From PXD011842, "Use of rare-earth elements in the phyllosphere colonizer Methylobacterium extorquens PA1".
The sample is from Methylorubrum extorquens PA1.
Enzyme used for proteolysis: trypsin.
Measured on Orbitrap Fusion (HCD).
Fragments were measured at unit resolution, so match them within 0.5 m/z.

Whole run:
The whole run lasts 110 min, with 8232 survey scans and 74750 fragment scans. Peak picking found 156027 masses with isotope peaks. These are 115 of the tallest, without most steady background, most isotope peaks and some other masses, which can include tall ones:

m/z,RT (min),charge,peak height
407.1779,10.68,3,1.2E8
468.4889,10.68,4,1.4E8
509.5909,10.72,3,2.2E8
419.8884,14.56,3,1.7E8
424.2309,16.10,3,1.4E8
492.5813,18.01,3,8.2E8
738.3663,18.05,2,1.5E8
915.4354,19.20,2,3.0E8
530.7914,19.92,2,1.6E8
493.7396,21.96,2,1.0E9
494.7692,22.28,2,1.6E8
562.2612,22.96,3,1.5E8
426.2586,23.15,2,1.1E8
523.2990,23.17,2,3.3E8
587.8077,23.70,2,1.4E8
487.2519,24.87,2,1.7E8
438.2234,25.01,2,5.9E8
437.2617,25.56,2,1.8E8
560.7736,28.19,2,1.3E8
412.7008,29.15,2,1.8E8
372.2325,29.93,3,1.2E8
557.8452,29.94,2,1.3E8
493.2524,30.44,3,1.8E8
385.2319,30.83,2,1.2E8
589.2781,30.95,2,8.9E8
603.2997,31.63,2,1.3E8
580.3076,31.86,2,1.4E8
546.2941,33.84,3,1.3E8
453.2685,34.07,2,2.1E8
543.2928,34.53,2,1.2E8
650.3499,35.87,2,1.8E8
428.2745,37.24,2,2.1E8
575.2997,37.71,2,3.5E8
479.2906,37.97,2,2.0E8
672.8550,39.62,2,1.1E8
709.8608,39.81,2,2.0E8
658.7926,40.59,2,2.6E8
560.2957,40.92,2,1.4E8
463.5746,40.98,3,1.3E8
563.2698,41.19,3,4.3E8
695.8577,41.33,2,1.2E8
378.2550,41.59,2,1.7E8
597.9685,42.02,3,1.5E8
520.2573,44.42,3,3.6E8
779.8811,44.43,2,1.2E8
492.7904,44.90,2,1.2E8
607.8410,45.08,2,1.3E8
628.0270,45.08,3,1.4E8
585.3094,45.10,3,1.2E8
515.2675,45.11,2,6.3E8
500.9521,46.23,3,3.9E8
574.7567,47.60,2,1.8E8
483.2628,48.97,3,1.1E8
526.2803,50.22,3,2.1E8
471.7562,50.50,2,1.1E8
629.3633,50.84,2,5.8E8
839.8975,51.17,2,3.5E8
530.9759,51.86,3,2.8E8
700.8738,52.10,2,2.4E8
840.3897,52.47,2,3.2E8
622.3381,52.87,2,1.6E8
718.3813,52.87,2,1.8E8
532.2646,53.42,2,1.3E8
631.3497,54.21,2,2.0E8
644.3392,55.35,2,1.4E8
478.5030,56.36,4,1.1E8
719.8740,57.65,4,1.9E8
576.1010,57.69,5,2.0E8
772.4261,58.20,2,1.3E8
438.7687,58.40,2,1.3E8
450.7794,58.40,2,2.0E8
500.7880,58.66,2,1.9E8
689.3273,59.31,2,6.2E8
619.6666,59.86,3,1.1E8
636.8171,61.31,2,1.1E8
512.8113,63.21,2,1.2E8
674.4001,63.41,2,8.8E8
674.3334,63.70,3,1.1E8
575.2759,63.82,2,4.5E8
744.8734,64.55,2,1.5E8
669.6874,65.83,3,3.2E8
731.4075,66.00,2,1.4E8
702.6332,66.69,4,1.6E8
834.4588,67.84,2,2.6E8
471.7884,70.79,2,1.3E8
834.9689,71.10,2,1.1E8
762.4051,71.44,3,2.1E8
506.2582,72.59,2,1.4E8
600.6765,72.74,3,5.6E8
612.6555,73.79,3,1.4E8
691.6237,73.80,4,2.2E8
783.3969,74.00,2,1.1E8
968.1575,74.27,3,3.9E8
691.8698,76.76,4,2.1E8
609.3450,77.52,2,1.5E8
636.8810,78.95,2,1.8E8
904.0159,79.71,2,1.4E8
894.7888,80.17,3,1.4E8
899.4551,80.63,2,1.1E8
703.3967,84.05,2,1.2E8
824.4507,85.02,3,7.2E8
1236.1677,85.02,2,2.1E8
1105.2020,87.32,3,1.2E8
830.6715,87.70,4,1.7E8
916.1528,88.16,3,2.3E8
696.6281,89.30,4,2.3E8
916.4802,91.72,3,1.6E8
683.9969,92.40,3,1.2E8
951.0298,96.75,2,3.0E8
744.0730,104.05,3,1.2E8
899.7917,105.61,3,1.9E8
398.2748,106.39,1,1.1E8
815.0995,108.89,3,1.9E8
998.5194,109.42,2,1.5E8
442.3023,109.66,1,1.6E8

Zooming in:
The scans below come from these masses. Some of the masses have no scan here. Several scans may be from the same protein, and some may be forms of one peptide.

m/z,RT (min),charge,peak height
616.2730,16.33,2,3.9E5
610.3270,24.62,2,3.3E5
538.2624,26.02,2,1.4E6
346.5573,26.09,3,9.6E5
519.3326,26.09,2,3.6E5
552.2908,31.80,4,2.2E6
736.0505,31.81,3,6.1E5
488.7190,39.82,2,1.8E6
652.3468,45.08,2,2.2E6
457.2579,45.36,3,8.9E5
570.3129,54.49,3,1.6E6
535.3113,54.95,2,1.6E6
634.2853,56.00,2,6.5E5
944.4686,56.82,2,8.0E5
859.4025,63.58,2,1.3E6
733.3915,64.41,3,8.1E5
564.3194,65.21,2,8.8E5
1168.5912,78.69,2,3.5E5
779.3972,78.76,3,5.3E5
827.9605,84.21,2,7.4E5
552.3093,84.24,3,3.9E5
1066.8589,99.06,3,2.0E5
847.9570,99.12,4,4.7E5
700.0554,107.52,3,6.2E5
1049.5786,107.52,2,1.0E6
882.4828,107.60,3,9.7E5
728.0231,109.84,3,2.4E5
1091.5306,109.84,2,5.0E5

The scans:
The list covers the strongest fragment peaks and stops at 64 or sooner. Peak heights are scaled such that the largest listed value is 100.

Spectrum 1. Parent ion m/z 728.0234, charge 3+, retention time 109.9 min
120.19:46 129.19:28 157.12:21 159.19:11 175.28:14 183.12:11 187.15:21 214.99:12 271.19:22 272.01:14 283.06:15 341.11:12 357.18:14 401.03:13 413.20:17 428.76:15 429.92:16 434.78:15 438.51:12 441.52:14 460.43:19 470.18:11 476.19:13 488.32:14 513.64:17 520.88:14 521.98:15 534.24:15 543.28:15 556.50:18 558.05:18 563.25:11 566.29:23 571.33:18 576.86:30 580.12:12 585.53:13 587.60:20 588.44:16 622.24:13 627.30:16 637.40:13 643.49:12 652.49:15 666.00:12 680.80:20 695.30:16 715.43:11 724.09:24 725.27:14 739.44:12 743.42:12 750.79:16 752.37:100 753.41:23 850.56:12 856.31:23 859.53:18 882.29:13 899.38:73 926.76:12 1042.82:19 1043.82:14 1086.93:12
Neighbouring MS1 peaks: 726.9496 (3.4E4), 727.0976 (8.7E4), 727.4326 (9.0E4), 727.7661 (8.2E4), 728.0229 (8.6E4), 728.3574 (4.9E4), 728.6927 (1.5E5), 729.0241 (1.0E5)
Plausible peptides: {"ITGDGVDVVLNSLFGEMMER": 0.99}
Assigned peaks:
566.29	y4
695.30	y5
752.37	y6
899.38	y7
543.28	b6
157.12	y1-H2O
187.15	a2
120.19	immonium F
753.41	y6 M+1

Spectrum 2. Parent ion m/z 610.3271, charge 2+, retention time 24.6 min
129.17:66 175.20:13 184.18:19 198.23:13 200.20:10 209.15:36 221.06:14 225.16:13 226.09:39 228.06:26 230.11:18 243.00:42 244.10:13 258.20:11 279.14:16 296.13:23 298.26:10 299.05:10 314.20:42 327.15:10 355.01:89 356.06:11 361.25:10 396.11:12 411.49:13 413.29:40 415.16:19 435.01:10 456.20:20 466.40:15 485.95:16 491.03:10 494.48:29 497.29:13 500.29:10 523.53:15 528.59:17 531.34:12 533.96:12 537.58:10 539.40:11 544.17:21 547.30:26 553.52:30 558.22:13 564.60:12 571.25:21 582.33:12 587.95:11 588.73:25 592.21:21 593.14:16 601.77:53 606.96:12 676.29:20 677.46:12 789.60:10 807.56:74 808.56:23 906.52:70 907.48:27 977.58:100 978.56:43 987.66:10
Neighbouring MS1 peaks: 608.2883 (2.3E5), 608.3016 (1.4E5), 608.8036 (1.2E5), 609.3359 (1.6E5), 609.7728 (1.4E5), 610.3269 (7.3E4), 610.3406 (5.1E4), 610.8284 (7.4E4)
Plausible peptides: {"NKAVMETLASR": 0.99}
Assigned peaks:
175.20	y1
547.30	y5
676.29	y6
807.56	y7
906.52	y8
977.58	y9
553.52	y10²⁺
243.00	b2
314.20	b3
413.29	b4
544.17	b5
225.16	b2-H2O
226.09	b2-NH3
296.13	b3-H2O
396.11	b4-NH3
601.77	p-H2O²⁺
808.56	y7 M+1
907.48	y8 M+1
978.56	y9 M+1

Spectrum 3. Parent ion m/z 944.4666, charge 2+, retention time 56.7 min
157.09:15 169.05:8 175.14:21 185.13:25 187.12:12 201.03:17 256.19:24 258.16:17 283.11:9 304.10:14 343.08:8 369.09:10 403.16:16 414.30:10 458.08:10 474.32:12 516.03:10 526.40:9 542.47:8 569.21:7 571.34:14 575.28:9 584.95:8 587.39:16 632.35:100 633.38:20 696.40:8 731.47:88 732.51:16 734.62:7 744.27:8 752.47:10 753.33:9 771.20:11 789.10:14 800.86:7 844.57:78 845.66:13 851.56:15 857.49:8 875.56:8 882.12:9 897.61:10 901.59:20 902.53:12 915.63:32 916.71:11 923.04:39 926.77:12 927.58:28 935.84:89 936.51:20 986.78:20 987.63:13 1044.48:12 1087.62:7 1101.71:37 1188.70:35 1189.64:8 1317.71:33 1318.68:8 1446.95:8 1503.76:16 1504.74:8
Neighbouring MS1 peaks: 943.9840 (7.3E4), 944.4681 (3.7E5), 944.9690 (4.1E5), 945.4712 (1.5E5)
Plausible peptides: {"ALAEGEESDAAIVGTAVER": 0.99}
Assigned peaks:
175.14	y1
304.10	y2
403.16	y3
474.32	y4
575.28	y5
632.35	y6
731.47	y7
844.57	y8
915.63	y9
1101.71	y11
1188.70	y12
1317.71	y13
1503.76	y15
752.47	y15²⁺
185.13	b2
256.19	b3
571.34	b6
1044.48	b11
897.61	y9-H2O
542.47	y11-H2O²⁺
414.30	a5
157.09	a2 or y1-H2O
935.84	p-H2O²⁺
633.38	y6 M+1
732.51	y7 M+1
845.66	y8 M+1
916.71	y9 M+1
1189.64	y12 M+1
1318.68	y13 M+1
1504.74	y15 M+1

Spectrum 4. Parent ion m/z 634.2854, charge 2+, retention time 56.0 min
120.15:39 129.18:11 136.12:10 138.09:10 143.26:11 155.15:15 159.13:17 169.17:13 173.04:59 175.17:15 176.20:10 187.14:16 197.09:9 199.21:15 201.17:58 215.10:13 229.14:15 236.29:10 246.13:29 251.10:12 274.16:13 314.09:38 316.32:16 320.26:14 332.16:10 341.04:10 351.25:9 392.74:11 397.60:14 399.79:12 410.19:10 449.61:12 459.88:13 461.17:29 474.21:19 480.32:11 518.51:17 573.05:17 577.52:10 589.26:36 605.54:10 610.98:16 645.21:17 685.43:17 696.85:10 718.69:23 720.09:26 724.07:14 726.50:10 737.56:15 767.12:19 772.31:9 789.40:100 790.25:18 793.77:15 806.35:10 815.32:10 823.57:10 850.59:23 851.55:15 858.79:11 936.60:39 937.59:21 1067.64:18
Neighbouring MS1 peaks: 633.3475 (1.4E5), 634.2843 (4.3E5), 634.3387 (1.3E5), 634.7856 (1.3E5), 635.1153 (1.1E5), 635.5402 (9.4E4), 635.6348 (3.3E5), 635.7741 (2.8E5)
Plausible peptides: {"EAMFAEDLDAR": 0.99}
Assigned peaks:
175.17	y1
246.13	y2
474.21	y4
589.26	y5
789.40	y7
936.60	y8
1067.64	y9
201.17	b2
332.16	b3
229.14	y2-NH3
314.09	b3-H2O
461.17	b4-H2O
173.04	a2
120.15	immonium F
790.25	y7 M+1
937.59	y8 M+1

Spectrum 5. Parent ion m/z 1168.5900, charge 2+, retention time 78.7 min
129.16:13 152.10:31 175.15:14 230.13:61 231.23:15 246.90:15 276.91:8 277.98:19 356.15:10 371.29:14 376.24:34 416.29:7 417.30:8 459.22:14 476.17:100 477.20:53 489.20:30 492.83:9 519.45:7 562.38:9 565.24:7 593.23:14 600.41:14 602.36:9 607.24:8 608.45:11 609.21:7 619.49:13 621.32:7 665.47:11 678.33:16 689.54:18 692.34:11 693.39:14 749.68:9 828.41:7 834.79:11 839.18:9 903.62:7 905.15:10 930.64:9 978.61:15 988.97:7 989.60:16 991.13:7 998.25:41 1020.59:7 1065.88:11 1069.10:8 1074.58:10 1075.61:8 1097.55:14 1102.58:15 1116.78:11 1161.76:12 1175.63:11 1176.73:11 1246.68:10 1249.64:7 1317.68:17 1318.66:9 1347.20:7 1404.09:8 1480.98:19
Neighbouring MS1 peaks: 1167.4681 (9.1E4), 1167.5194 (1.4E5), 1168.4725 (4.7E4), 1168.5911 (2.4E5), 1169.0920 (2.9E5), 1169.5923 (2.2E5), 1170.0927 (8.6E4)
Plausible peptides: {"ILDPSSGDAYAATGNTLSIISNR": 0.99}
Assigned peaks:
175.15	y1
376.24	y3
489.20	y4
602.36	y5
689.54	y6
903.62	y8
1074.58	y10
1175.63	y11
1246.68	y12
1317.68	y13
1480.98	y14
998.25	y20²⁺
1161.76	b12
988.97	y20-H2O²⁺
828.41	a9
1075.61	y10 M+1
1318.66	y13 M+1

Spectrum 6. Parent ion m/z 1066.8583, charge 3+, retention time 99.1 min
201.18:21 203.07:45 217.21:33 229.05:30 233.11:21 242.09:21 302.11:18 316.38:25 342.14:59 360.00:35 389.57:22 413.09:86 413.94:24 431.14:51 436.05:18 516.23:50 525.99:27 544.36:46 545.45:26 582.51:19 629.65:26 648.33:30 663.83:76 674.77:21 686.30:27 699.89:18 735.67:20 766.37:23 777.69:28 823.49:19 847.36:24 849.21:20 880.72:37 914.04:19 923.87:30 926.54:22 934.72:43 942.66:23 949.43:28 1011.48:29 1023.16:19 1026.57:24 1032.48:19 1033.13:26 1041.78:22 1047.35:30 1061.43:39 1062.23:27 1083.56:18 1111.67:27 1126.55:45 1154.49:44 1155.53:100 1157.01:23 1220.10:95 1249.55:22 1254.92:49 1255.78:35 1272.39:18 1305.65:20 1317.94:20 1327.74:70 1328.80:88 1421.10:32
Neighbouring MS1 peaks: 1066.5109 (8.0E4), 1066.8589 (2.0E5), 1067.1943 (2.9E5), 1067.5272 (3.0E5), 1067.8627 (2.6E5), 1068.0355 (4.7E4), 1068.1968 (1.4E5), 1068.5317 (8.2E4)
Plausible peptides: {"EVMALFAEGGLRPLPYQPFAADETSDAFR": 0.90}
Assigned peaks:
1011.48	y9
663.83	y12²⁺
1126.55	y20²⁺
1154.49	y21²⁺
1254.92	y23²⁺
229.05	b2
360.00	b3
431.14	b4
544.36	b5
686.30	b13²⁺
342.14	b3-H2O
201.18	a2
413.09	b4-H2O or y7²⁺

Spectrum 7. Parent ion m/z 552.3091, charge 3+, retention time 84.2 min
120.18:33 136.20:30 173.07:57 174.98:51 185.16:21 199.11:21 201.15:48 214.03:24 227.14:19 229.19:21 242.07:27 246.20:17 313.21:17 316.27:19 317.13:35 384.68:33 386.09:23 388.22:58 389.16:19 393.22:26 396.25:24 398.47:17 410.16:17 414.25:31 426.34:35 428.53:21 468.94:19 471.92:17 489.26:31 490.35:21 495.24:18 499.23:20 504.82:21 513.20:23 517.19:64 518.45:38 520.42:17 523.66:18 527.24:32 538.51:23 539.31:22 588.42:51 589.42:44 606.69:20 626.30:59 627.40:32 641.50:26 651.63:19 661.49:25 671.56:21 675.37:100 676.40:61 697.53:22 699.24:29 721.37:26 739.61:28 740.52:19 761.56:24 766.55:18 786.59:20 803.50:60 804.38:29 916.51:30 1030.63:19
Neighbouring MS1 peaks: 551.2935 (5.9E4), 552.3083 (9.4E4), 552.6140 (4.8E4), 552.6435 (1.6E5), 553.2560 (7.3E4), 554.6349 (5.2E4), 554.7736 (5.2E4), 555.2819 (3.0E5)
Plausible peptides: {"AEGGVVLILQSAEAAAR": 0.99}
Assigned peaks:
174.98	y1
246.20	y2
317.13	y3
388.22	y4
517.19	y5
588.42	y6
675.37	y7
803.50	y8
916.51	y9
201.15	b2
414.25	b5
513.20	b6
626.30	b7
739.61	b8
229.19	y2-NH3
499.23	y5-H2O
396.25	b5-H2O
495.24	b6-H2O
173.07	a2
389.16	y4 M+1
804.38	y8 M+1

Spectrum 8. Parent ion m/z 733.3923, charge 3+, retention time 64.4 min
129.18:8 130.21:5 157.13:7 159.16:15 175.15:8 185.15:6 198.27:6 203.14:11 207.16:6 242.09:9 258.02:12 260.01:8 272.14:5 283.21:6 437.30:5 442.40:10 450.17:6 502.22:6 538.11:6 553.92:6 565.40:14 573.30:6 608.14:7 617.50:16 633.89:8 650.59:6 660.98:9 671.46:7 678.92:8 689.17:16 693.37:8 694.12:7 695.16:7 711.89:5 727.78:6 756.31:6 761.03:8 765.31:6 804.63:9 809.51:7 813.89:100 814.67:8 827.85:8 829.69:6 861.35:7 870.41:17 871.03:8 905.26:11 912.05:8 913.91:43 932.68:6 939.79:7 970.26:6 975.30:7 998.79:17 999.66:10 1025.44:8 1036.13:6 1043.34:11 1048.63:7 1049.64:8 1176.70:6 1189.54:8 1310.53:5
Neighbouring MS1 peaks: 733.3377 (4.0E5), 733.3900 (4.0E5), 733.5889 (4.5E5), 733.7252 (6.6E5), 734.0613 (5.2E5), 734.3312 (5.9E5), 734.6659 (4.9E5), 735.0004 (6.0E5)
Plausible peptides: {"TTGISLPSGHAQGALLEQVYR": 0.99}
Assigned peaks:
437.30	y3
565.40	y4
283.21	y4²⁺
1048.63	y9
1176.70	y10
813.89	y15²⁺
870.41	y16²⁺
913.91	y17²⁺
970.26	y18²⁺
998.79	y19²⁺
203.14	b2
260.01	b3
573.30	b6
157.13	y1-H2O
804.63	y15-H2O²⁺
185.15	b2-H2O
242.09	b3-H2O
442.40	b5-H2O
1189.54	b13-H2O

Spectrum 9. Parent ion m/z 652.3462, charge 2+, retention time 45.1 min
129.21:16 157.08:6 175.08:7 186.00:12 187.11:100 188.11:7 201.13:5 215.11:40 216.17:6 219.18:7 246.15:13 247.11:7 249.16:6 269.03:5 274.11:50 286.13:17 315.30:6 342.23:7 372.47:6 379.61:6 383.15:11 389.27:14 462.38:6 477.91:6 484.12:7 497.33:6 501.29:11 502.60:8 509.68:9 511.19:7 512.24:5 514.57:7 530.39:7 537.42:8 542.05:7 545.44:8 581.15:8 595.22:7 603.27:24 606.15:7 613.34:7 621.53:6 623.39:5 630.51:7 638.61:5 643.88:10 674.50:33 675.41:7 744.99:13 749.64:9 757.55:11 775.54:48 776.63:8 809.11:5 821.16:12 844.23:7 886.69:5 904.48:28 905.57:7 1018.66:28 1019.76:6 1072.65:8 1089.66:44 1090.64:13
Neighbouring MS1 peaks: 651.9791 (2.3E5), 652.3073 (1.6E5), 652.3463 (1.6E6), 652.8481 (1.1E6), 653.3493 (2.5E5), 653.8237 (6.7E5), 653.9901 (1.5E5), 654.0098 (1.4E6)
Plausible peptides: {"TLANETATLDVR": 0.99}
Assigned peaks:
175.08	y1
274.11	y2
389.27	y3
603.27	y5
674.50	y6
775.54	y7
904.48	y8
1018.66	y9
509.68	y9²⁺
1089.66	y10
545.44	y10²⁺
215.11	b2
286.13	b3
630.51	b6
157.08	y1-H2O
757.55	y7-H2O
1072.65	y10-NH3
383.15	b4-NH3
511.19	b5-H2O
613.34	b6-NH3
187.11	a2
501.29	a5
675.41	y6 M+1
776.63	y7 M+1
905.57	y8 M+1
1019.76	y9 M+1
1090.64	y10 M+1

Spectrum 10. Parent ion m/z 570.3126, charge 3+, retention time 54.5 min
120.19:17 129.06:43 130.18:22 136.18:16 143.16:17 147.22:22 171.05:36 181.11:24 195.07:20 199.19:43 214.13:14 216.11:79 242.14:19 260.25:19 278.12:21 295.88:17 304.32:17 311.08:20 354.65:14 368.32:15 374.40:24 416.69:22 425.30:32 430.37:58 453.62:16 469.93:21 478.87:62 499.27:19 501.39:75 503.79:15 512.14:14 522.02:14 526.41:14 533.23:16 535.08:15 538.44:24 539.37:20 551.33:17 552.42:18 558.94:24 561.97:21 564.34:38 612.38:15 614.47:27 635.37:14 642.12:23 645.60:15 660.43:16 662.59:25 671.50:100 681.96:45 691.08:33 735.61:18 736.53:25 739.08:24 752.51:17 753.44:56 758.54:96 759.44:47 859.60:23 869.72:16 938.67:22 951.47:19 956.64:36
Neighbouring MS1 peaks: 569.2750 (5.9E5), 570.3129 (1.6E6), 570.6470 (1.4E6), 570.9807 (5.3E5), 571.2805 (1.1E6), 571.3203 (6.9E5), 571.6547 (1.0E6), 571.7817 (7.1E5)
Plausible peptides: {"TNIGHTEPTSGLAGLLK": 0.99}
Assigned peaks:
147.22	y1
260.25	y2
430.37	y4
501.39	y5
614.47	y6
671.50	y7
758.54	y8
859.60	y9
956.64	y10
478.87	y10²⁺
662.59	y13²⁺
691.08	y14²⁺
216.11	b2
753.44	b7
951.47	b9
129.06	y1-H2O
564.34	p-H2O³⁺
759.44	y8 M+1

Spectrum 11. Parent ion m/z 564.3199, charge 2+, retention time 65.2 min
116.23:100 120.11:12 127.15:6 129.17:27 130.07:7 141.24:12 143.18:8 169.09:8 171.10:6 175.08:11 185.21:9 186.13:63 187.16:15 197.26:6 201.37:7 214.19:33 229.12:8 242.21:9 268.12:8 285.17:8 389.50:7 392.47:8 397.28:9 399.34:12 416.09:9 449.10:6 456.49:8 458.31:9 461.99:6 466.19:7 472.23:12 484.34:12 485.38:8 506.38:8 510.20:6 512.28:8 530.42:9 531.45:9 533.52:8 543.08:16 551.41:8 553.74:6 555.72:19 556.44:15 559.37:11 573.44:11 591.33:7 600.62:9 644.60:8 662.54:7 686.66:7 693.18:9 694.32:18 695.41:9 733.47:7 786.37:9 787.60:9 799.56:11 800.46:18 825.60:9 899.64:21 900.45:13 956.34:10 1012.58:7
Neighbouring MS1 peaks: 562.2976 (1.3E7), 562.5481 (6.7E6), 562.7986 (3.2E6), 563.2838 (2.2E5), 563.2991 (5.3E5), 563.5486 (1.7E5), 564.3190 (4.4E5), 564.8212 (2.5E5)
Plausible peptides: {"NVSDIKEILP": 0.95}
Assigned peaks:
116.23	y1
229.12	y2
214.19	b2
416.09	b4
786.37	b7
899.64	b8
1012.58	b9
197.26	b2-NH3
399.34	b4-NH3
512.28	b5-NH3
186.13	a2
555.72	p-H2O²⁺
900.45	b8 M+1

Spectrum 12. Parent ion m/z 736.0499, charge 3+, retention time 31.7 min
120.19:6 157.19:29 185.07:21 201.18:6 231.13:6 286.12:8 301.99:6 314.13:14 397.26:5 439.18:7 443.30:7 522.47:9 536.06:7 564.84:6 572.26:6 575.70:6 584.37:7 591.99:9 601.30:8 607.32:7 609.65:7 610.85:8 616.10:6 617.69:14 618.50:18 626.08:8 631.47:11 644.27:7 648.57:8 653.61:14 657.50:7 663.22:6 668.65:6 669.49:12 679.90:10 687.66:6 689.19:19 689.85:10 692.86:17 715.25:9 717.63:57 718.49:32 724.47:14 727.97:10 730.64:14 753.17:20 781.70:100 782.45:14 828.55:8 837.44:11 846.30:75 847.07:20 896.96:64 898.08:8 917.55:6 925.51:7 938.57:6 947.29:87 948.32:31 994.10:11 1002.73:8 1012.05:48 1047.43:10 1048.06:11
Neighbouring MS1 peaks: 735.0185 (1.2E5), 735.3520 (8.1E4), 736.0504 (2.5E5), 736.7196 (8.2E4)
Plausible peptides: {"LAETTEGAGAAPRPYHPLAGAR": 0.99}
Assigned peaks:
584.37	y6
617.69	y11²⁺
653.61	y12²⁺
689.19	y13²⁺
717.63	y14²⁺
753.17	y15²⁺
781.70	y16²⁺
846.30	y17²⁺
896.96	y18²⁺
947.29	y19²⁺
1047.43	y21²⁺
185.07	b2
314.13	b3
1002.73	y20-H2O²⁺
397.26	b4-H2O
157.19	a2 or y1-H2O

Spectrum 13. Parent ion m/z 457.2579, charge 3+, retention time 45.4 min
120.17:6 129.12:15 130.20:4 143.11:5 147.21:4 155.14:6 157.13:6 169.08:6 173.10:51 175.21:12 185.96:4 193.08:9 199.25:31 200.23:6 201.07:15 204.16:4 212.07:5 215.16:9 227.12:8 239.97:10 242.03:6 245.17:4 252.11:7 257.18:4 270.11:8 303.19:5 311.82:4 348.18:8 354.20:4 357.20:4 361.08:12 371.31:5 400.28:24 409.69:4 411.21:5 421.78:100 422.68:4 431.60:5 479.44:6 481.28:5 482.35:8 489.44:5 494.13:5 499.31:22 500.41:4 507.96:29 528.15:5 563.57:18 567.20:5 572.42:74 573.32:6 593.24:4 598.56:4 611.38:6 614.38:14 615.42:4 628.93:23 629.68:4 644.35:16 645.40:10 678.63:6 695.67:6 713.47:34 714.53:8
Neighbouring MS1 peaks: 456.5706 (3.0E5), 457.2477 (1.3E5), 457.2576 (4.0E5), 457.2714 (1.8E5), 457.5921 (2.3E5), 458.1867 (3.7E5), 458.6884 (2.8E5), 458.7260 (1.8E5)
Plausible peptides: {"IIEGDFPVPARR": 0.99}
Assigned peaks:
175.21	y1
499.31	y4
348.18	y6²⁺
421.78	y7²⁺
479.44	y8²⁺
507.96	y9²⁺
572.42	y10²⁺
628.93	y11²⁺
227.12	b2
528.15	b5
482.35	y4-NH3
199.25	a2
120.17	immonium F
500.41	y4 M+1

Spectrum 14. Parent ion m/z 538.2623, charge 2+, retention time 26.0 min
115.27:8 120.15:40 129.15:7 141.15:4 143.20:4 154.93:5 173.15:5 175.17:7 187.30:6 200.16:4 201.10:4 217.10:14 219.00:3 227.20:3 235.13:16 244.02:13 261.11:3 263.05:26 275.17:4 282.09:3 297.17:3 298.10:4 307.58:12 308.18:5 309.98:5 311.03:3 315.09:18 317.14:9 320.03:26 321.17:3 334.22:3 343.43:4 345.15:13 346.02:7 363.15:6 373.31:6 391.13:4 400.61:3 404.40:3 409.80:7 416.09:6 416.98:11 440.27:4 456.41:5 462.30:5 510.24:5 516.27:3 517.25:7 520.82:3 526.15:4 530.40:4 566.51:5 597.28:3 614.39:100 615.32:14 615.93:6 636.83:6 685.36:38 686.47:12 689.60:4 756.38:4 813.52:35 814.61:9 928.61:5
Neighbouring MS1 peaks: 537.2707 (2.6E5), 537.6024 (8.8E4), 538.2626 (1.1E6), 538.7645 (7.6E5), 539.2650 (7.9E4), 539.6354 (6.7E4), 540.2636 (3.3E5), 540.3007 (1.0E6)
Plausible peptides: {"FDGAAPAEAAR": 0.99}
Assigned peaks:
175.17	y1
317.14	y3
517.25	y5
614.39	y6
307.58	y6²⁺
685.36	y7
756.38	y8
813.52	y9
263.05	b2
320.03	b3
391.13	b4
462.30	b5
597.28	y6-NH3
235.13	a2
363.15	a4
615.32	y6 M+1
686.47	y7 M+1
814.61	y9 M+1

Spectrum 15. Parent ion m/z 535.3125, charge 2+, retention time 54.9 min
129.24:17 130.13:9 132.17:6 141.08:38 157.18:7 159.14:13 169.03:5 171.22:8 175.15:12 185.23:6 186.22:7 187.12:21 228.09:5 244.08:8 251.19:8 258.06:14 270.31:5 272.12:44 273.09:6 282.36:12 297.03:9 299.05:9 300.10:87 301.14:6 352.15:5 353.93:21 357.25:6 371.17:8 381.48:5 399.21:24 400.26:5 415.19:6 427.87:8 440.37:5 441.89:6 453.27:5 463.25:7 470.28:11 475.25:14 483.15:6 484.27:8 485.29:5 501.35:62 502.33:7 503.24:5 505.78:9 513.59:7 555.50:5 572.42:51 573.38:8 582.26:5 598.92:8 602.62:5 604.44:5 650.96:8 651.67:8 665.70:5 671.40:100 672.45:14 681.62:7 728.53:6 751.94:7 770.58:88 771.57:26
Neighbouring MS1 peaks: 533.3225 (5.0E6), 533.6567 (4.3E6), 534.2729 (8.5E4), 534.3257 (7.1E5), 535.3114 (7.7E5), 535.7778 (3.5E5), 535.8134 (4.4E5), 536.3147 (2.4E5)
Plausible peptides: {"LWVVAPGATR": 0.99}
Assigned peaks:
175.15	y1
501.35	y5
251.19	y5²⁺
572.42	y6
671.40	y7
770.58	y8
300.10	b2
399.21	b3
157.18	y1-H2O
484.27	y5-NH3
282.36	b2-H2O
272.12	a2
371.17	a3
470.28	a4
159.14	immonium W
400.26	b3 M+1
502.33	y5 M+1
573.38	y6 M+1
672.45	y7 M+1
771.57	y8 M+1

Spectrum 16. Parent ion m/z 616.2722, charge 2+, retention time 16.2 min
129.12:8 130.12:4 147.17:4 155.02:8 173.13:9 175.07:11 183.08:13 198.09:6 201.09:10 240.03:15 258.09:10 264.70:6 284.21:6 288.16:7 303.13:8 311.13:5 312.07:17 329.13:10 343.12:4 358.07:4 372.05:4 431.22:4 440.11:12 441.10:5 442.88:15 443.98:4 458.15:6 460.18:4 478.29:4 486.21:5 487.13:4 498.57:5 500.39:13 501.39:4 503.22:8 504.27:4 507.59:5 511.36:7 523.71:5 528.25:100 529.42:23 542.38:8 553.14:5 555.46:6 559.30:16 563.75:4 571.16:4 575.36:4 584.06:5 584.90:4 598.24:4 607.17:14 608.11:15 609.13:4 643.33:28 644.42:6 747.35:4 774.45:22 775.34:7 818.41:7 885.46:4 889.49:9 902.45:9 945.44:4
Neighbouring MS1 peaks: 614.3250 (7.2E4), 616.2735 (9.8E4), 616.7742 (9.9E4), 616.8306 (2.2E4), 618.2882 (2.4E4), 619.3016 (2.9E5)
Plausible peptides: {"EAEQMDPQQR": 0.99}
Assigned peaks:
175.07	y1
303.13	y2
431.22	y3
528.25	y4
643.33	y5
774.45	y6
902.45	y7
201.09	b2
458.15	b4
511.36	y4-NH3
885.46	y7-NH3
442.88	y7-H2O²⁺
183.08	b2-H2O
312.07	b3-H2O
440.11	b4-H2O
571.16	b5-H2O
173.13	a2
607.17	p-H2O²⁺
529.42	y4 M+1
644.42	y5 M+1
775.34	y6 M+1

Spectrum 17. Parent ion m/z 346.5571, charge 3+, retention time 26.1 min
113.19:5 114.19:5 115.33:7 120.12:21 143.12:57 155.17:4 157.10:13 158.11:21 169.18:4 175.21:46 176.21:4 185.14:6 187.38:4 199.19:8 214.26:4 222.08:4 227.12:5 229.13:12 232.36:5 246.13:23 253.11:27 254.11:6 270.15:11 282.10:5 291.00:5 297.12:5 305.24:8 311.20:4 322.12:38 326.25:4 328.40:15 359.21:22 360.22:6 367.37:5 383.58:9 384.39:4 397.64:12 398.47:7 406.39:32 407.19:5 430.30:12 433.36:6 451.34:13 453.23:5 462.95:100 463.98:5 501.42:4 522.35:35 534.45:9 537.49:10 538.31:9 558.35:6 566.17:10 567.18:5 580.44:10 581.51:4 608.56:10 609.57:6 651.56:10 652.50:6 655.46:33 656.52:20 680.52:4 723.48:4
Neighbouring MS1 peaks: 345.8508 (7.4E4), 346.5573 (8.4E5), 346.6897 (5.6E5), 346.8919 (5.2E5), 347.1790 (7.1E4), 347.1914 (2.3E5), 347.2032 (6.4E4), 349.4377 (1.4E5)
Plausible peptides: {"LLRPGAAIAR": 0.99}
Assigned peaks:
175.21	y1
246.13	y2
359.21	y3
430.30	y4
501.42	y5
558.35	y6
655.46	y7
328.40	y7²⁺
406.39	y8²⁺
462.95	y9²⁺
227.12	b2
537.49	b5
608.56	b6
157.10	y1-H2O
158.11	y1-NH3
229.13	y2-NH3
199.19	a2
360.22	y3 M+1

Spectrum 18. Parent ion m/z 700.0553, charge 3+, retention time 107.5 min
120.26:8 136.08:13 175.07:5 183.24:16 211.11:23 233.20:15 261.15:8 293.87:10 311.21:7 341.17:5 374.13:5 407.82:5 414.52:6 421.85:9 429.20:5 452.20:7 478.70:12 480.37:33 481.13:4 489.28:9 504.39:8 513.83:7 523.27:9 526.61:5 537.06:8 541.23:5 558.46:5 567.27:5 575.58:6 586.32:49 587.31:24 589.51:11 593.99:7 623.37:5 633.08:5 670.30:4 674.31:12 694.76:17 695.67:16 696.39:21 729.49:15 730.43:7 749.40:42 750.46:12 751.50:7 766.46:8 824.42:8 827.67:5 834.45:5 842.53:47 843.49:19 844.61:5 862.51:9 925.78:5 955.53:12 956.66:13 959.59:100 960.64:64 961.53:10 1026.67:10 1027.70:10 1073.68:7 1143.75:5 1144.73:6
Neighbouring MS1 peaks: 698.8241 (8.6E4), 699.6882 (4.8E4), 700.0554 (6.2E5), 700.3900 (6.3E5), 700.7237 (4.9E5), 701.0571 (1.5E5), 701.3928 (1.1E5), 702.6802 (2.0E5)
Plausible peptides: {"LFGADPAGIIALPLYPWQR": 0.99}
Assigned peaks:
175.07	y1
489.28	y3
586.32	y4
293.87	y4²⁺
749.40	y5
862.51	y6
959.59	y7
480.37	y7²⁺
537.06	y8²⁺
1143.75	y9
261.15	b2
504.39	b5
729.49	b8
842.53	b9
421.85	b9²⁺
955.53	b10
478.70	b10²⁺
1026.67	b11
513.83	b11²⁺
233.20	a2
120.26	immonium F
136.08	immonium Y
587.31	y4 M+1
730.43	b8 M+1
750.46	y5 M+1
843.49	b9 M+1
960.64	y7 M+1

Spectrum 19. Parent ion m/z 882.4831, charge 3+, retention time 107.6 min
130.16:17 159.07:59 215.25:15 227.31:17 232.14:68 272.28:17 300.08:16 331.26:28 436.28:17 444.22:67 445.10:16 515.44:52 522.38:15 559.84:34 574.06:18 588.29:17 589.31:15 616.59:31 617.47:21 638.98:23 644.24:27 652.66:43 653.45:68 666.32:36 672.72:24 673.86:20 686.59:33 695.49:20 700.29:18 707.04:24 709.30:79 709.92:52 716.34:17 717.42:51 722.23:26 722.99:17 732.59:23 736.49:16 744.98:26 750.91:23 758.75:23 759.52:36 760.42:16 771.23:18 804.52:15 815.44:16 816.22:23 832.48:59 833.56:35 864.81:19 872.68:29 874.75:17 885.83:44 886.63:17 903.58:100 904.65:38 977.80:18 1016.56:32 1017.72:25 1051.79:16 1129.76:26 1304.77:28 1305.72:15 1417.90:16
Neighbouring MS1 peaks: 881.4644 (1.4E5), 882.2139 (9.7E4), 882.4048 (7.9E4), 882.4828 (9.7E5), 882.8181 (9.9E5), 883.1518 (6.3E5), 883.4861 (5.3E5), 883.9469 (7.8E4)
Plausible peptides: {"WIAADHPELAAELVLLADTTALVGR": 0.99}
Assigned peaks:
232.14	y2
331.26	y3
444.22	y4
515.44	y5
616.59	y6
717.42	y7
832.48	y8
903.58	y9
1016.56	y10
1129.76	y11
300.08	b2
588.29	b11²⁺
1304.77	b12
652.66	b12²⁺
1417.90	b13
709.30	b13²⁺
215.25	y2-NH3
272.28	a2
815.44	b15²⁺ or y8-NH3
159.07	immonium W
445.10	y4 M+1
833.56	y8 M+1
904.65	y9 M+1
1017.72	y10 M+1
1305.72	b12 M+1

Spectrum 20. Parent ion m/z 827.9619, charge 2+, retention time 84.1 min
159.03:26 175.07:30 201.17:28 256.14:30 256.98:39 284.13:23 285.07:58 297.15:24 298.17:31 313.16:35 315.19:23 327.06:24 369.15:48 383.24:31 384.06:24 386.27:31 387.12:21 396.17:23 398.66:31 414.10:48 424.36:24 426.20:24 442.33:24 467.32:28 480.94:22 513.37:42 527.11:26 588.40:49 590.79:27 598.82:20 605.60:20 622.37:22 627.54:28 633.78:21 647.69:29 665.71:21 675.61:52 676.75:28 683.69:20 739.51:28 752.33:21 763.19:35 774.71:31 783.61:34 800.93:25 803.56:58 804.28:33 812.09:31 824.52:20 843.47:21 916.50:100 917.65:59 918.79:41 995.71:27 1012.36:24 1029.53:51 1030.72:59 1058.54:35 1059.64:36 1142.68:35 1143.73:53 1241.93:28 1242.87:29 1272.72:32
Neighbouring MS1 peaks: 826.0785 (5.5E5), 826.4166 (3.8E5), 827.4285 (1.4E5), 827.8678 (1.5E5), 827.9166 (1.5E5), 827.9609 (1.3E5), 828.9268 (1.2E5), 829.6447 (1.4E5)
The same neutral mass as scan 7, in a different charge state and at about the same time. Shared peaks include scan 7's b5, b6, b8, y1, y6, y7, y8 and y9.
Plausible peptides: {"AEGGVVLILQSAEAAAR": 0.99}
Assigned peaks:
175.07	y1
588.40	y6
675.61	y7
803.56	y8
916.50	y9
1029.53	y10
1142.68	y11
1241.93	y12
201.17	b2
315.19	b4
414.10	b5
513.37	b6
739.51	b8
297.15	b4-H2O
396.17	b5-H2O
676.75	y7 M+1
917.65	y9 M+1

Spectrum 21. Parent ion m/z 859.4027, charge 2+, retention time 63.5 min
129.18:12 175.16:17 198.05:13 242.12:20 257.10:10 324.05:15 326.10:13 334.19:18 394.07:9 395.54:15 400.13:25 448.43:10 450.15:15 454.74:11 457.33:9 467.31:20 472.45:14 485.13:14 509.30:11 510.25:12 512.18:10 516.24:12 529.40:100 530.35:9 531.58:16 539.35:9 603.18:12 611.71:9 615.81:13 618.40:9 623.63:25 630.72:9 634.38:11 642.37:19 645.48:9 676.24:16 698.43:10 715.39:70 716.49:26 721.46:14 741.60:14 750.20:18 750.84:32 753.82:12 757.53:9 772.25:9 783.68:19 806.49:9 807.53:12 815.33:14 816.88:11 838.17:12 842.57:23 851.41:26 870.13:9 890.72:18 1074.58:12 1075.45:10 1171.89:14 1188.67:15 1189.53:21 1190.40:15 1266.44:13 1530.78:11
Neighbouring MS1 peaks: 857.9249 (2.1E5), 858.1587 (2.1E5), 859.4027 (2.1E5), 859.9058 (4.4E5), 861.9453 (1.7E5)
Plausible peptides: {"SNTGGLNEMVWGPAER": 0.90}
Assigned peaks:
175.16	y1
529.40	y5
715.39	y6
1074.58	y9
1188.67	y10
1189.53	b11
698.43	y6-NH3
400.13	b5-NH3
716.49	y6 M+1
1075.45	y9 M+1
1190.40	b11 M+1

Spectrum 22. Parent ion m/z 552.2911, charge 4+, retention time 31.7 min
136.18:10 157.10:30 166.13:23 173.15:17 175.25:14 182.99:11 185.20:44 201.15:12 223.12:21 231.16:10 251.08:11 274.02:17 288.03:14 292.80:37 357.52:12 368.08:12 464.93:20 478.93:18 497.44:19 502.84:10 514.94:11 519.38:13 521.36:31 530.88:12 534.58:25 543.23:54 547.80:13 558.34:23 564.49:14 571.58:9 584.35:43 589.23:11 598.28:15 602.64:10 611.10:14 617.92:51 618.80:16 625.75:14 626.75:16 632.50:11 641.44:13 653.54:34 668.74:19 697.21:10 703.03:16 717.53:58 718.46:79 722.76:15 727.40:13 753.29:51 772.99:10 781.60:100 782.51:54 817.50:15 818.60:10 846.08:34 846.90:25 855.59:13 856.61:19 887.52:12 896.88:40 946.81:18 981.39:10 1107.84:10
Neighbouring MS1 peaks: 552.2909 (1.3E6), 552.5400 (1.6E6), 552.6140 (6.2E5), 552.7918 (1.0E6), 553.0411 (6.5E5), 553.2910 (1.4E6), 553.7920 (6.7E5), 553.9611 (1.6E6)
Same neutral mass as scan 12, in a different charge state and at about the same time. Shared peaks include scan 12's y6, y11²⁺, y12²⁺, y14²⁺, y15²⁺, y16²⁺, y17²⁺ and y18²⁺.
Plausible peptides: {"LAETTEGAGAAPRPYHPLAGAR": 0.99}
Assigned peaks:
175.25	y1
584.35	y6
292.80	y6²⁺
617.92	y11²⁺
653.54	y12²⁺
717.53	y14²⁺
753.29	y15²⁺
781.60	y16²⁺
521.36	y16³⁺
846.08	y17²⁺
564.49	y17³⁺
896.88	y18²⁺
598.28	y18³⁺
185.20	b2
157.10	a2 or y1-H2O
981.39	y9 or b20²⁺
547.80	p-H2O⁴⁺
136.18	immonium Y

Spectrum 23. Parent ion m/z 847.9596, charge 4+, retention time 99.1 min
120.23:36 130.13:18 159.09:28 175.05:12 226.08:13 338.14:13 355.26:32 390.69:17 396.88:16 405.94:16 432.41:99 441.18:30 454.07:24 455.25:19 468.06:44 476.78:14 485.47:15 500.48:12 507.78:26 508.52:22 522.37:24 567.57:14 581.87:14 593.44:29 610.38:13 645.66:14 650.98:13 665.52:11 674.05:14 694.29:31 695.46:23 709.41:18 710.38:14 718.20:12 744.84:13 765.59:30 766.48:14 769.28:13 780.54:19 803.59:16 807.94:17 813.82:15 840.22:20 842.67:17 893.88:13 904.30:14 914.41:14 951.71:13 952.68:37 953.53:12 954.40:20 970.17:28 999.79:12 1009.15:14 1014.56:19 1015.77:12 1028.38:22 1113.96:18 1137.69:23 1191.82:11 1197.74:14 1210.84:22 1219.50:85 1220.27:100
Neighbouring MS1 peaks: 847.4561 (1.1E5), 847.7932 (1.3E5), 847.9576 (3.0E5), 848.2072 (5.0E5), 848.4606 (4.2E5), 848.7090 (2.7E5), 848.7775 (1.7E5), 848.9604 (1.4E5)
Plausible peptides: {"LRPSLAAATAPDTADLGPGHLLLEGWATALAYR": 0.90}
Assigned peaks:
338.14	y2
522.37	y4
593.44	y5
694.29	y6
765.59	y7
951.71	y8
1137.69	y10
1219.50	y23²⁺
567.57	b5
355.26	b7²⁺
780.54	b8
952.68	b10
159.09	immonium W
766.48	y7 M+1
953.53	b10 M+1

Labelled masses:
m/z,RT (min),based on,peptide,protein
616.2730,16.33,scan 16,EAEQMDPQQR,Beta-ketoacyl synthase (B7KXJ6)
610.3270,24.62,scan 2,NKAVMETLASR,Beta-ketoacyl synthase (B7KXJ6)
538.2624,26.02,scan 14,FDGAAPAEAAR,Beta-ketoacyl synthase (B7KXJ6)
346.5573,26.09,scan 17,LLRPGAAIAR,Beta-ketoacyl synthase (B7KXJ6)
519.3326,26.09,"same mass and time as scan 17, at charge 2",LLRPGAAIAR,Beta-ketoacyl synthase (B7KXJ6)
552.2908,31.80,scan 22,LAETTEGAGAAPRPYHPLAGAR,Beta-ketoacyl synthase (B7KXJ6)
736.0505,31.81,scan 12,LAETTEGAGAAPRPYHPLAGAR,Beta-ketoacyl synthase (B7KXJ6)
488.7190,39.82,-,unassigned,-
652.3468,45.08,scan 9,TLANETATLDVR,Beta-ketoacyl synthase (B7KXJ6)
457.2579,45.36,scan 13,IIEGDFPVPARR,Beta-ketoacyl synthase (B7KXJ6)
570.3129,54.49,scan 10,TNIGHTEPTSGLAGLLK,Beta-ketoacyl synthase (B7KXJ6)
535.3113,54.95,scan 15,LWVVAPGATR,Beta-ketoacyl synthase (B7KXJ6)
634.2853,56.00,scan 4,EAMFAEDLDAR,Beta-ketoacyl synthase (B7KXJ6)
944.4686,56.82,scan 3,ALAEGEESDAAIVGTAVER,Beta-ketoacyl synthase (B7KXJ6)
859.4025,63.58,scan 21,SNTGGLNEMVWGPAER,Beta-ketoacyl synthase (B7KXJ6)
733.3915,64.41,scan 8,TTGISLPSGHAQGALLEQVYR,Beta-ketoacyl synthase (B7KXJ6)
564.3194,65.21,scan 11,NVSDIKEILP,Beta-ketoacyl synthase (B7KXJ6)
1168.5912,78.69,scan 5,ILDPSSGDAYAATGNTLSIISNR,Beta-ketoacyl synthase (B7KXJ6)
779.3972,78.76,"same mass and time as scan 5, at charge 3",ILDPSSGDAYAATGNTLSIISNR,Beta-ketoacyl synthase (B7KXJ6)
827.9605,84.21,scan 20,AEGGVVLILQSAEAAAR,Beta-ketoacyl synthase (B7KXJ6)
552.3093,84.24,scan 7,AEGGVVLILQSAEAAAR,Beta-ketoacyl synthase (B7KXJ6)
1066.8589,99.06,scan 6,EVMALFAEGGLRPLPYQPFAADETSDAFR,Beta-ketoacyl synthase (B7KXJ6)
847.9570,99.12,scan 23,LRPSLAAATAPDTADLGPGHLLLEGWATALAYR,Beta-ketoacyl synthase (B7KXJ6)
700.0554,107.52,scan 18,LFGADPAGIIALPLYPWQR,Beta-ketoacyl synthase (B7KXJ6)
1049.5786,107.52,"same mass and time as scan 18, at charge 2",LFGADPAGIIALPLYPWQR,Beta-ketoacyl synthase (B7KXJ6)
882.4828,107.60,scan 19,WIAADHPELAAELVLLADTTALVGR,Beta-ketoacyl synthase (B7KXJ6)
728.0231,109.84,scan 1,ITGDGVDVVLNSLFGEMMER,Beta-ketoacyl synthase (B7KXJ6)
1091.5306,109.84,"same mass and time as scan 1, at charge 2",ITGDGVDVVLNSLFGEMMER,Beta-ketoacyl synthase (B7KXJ6)

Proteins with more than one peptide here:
- Scans 1, 2, 3, 4, 5, 6, 7, 8, 9, 10, 11, 12, 13, 14, 15, 16, 17, 18, 19, 20, 21, 22 and 23: 21 peptides of Beta-ketoacyl synthase (Mchl_2223, B7KXJ6, Methylorubrum extorquens). These scans cover residues 85-94, 135-157, 239-255, 275-295, 344-360, 464-474, 506-524, 574-584, 852-870, 875-896, 1002-1013, 1110-1119, 1195-1227, 1289-1313, 1625-1634, 1653-1664, 1727-1742, 1926-1945, 2003-2031, 2252-2262 and 2459-2468 of its 2468 residues.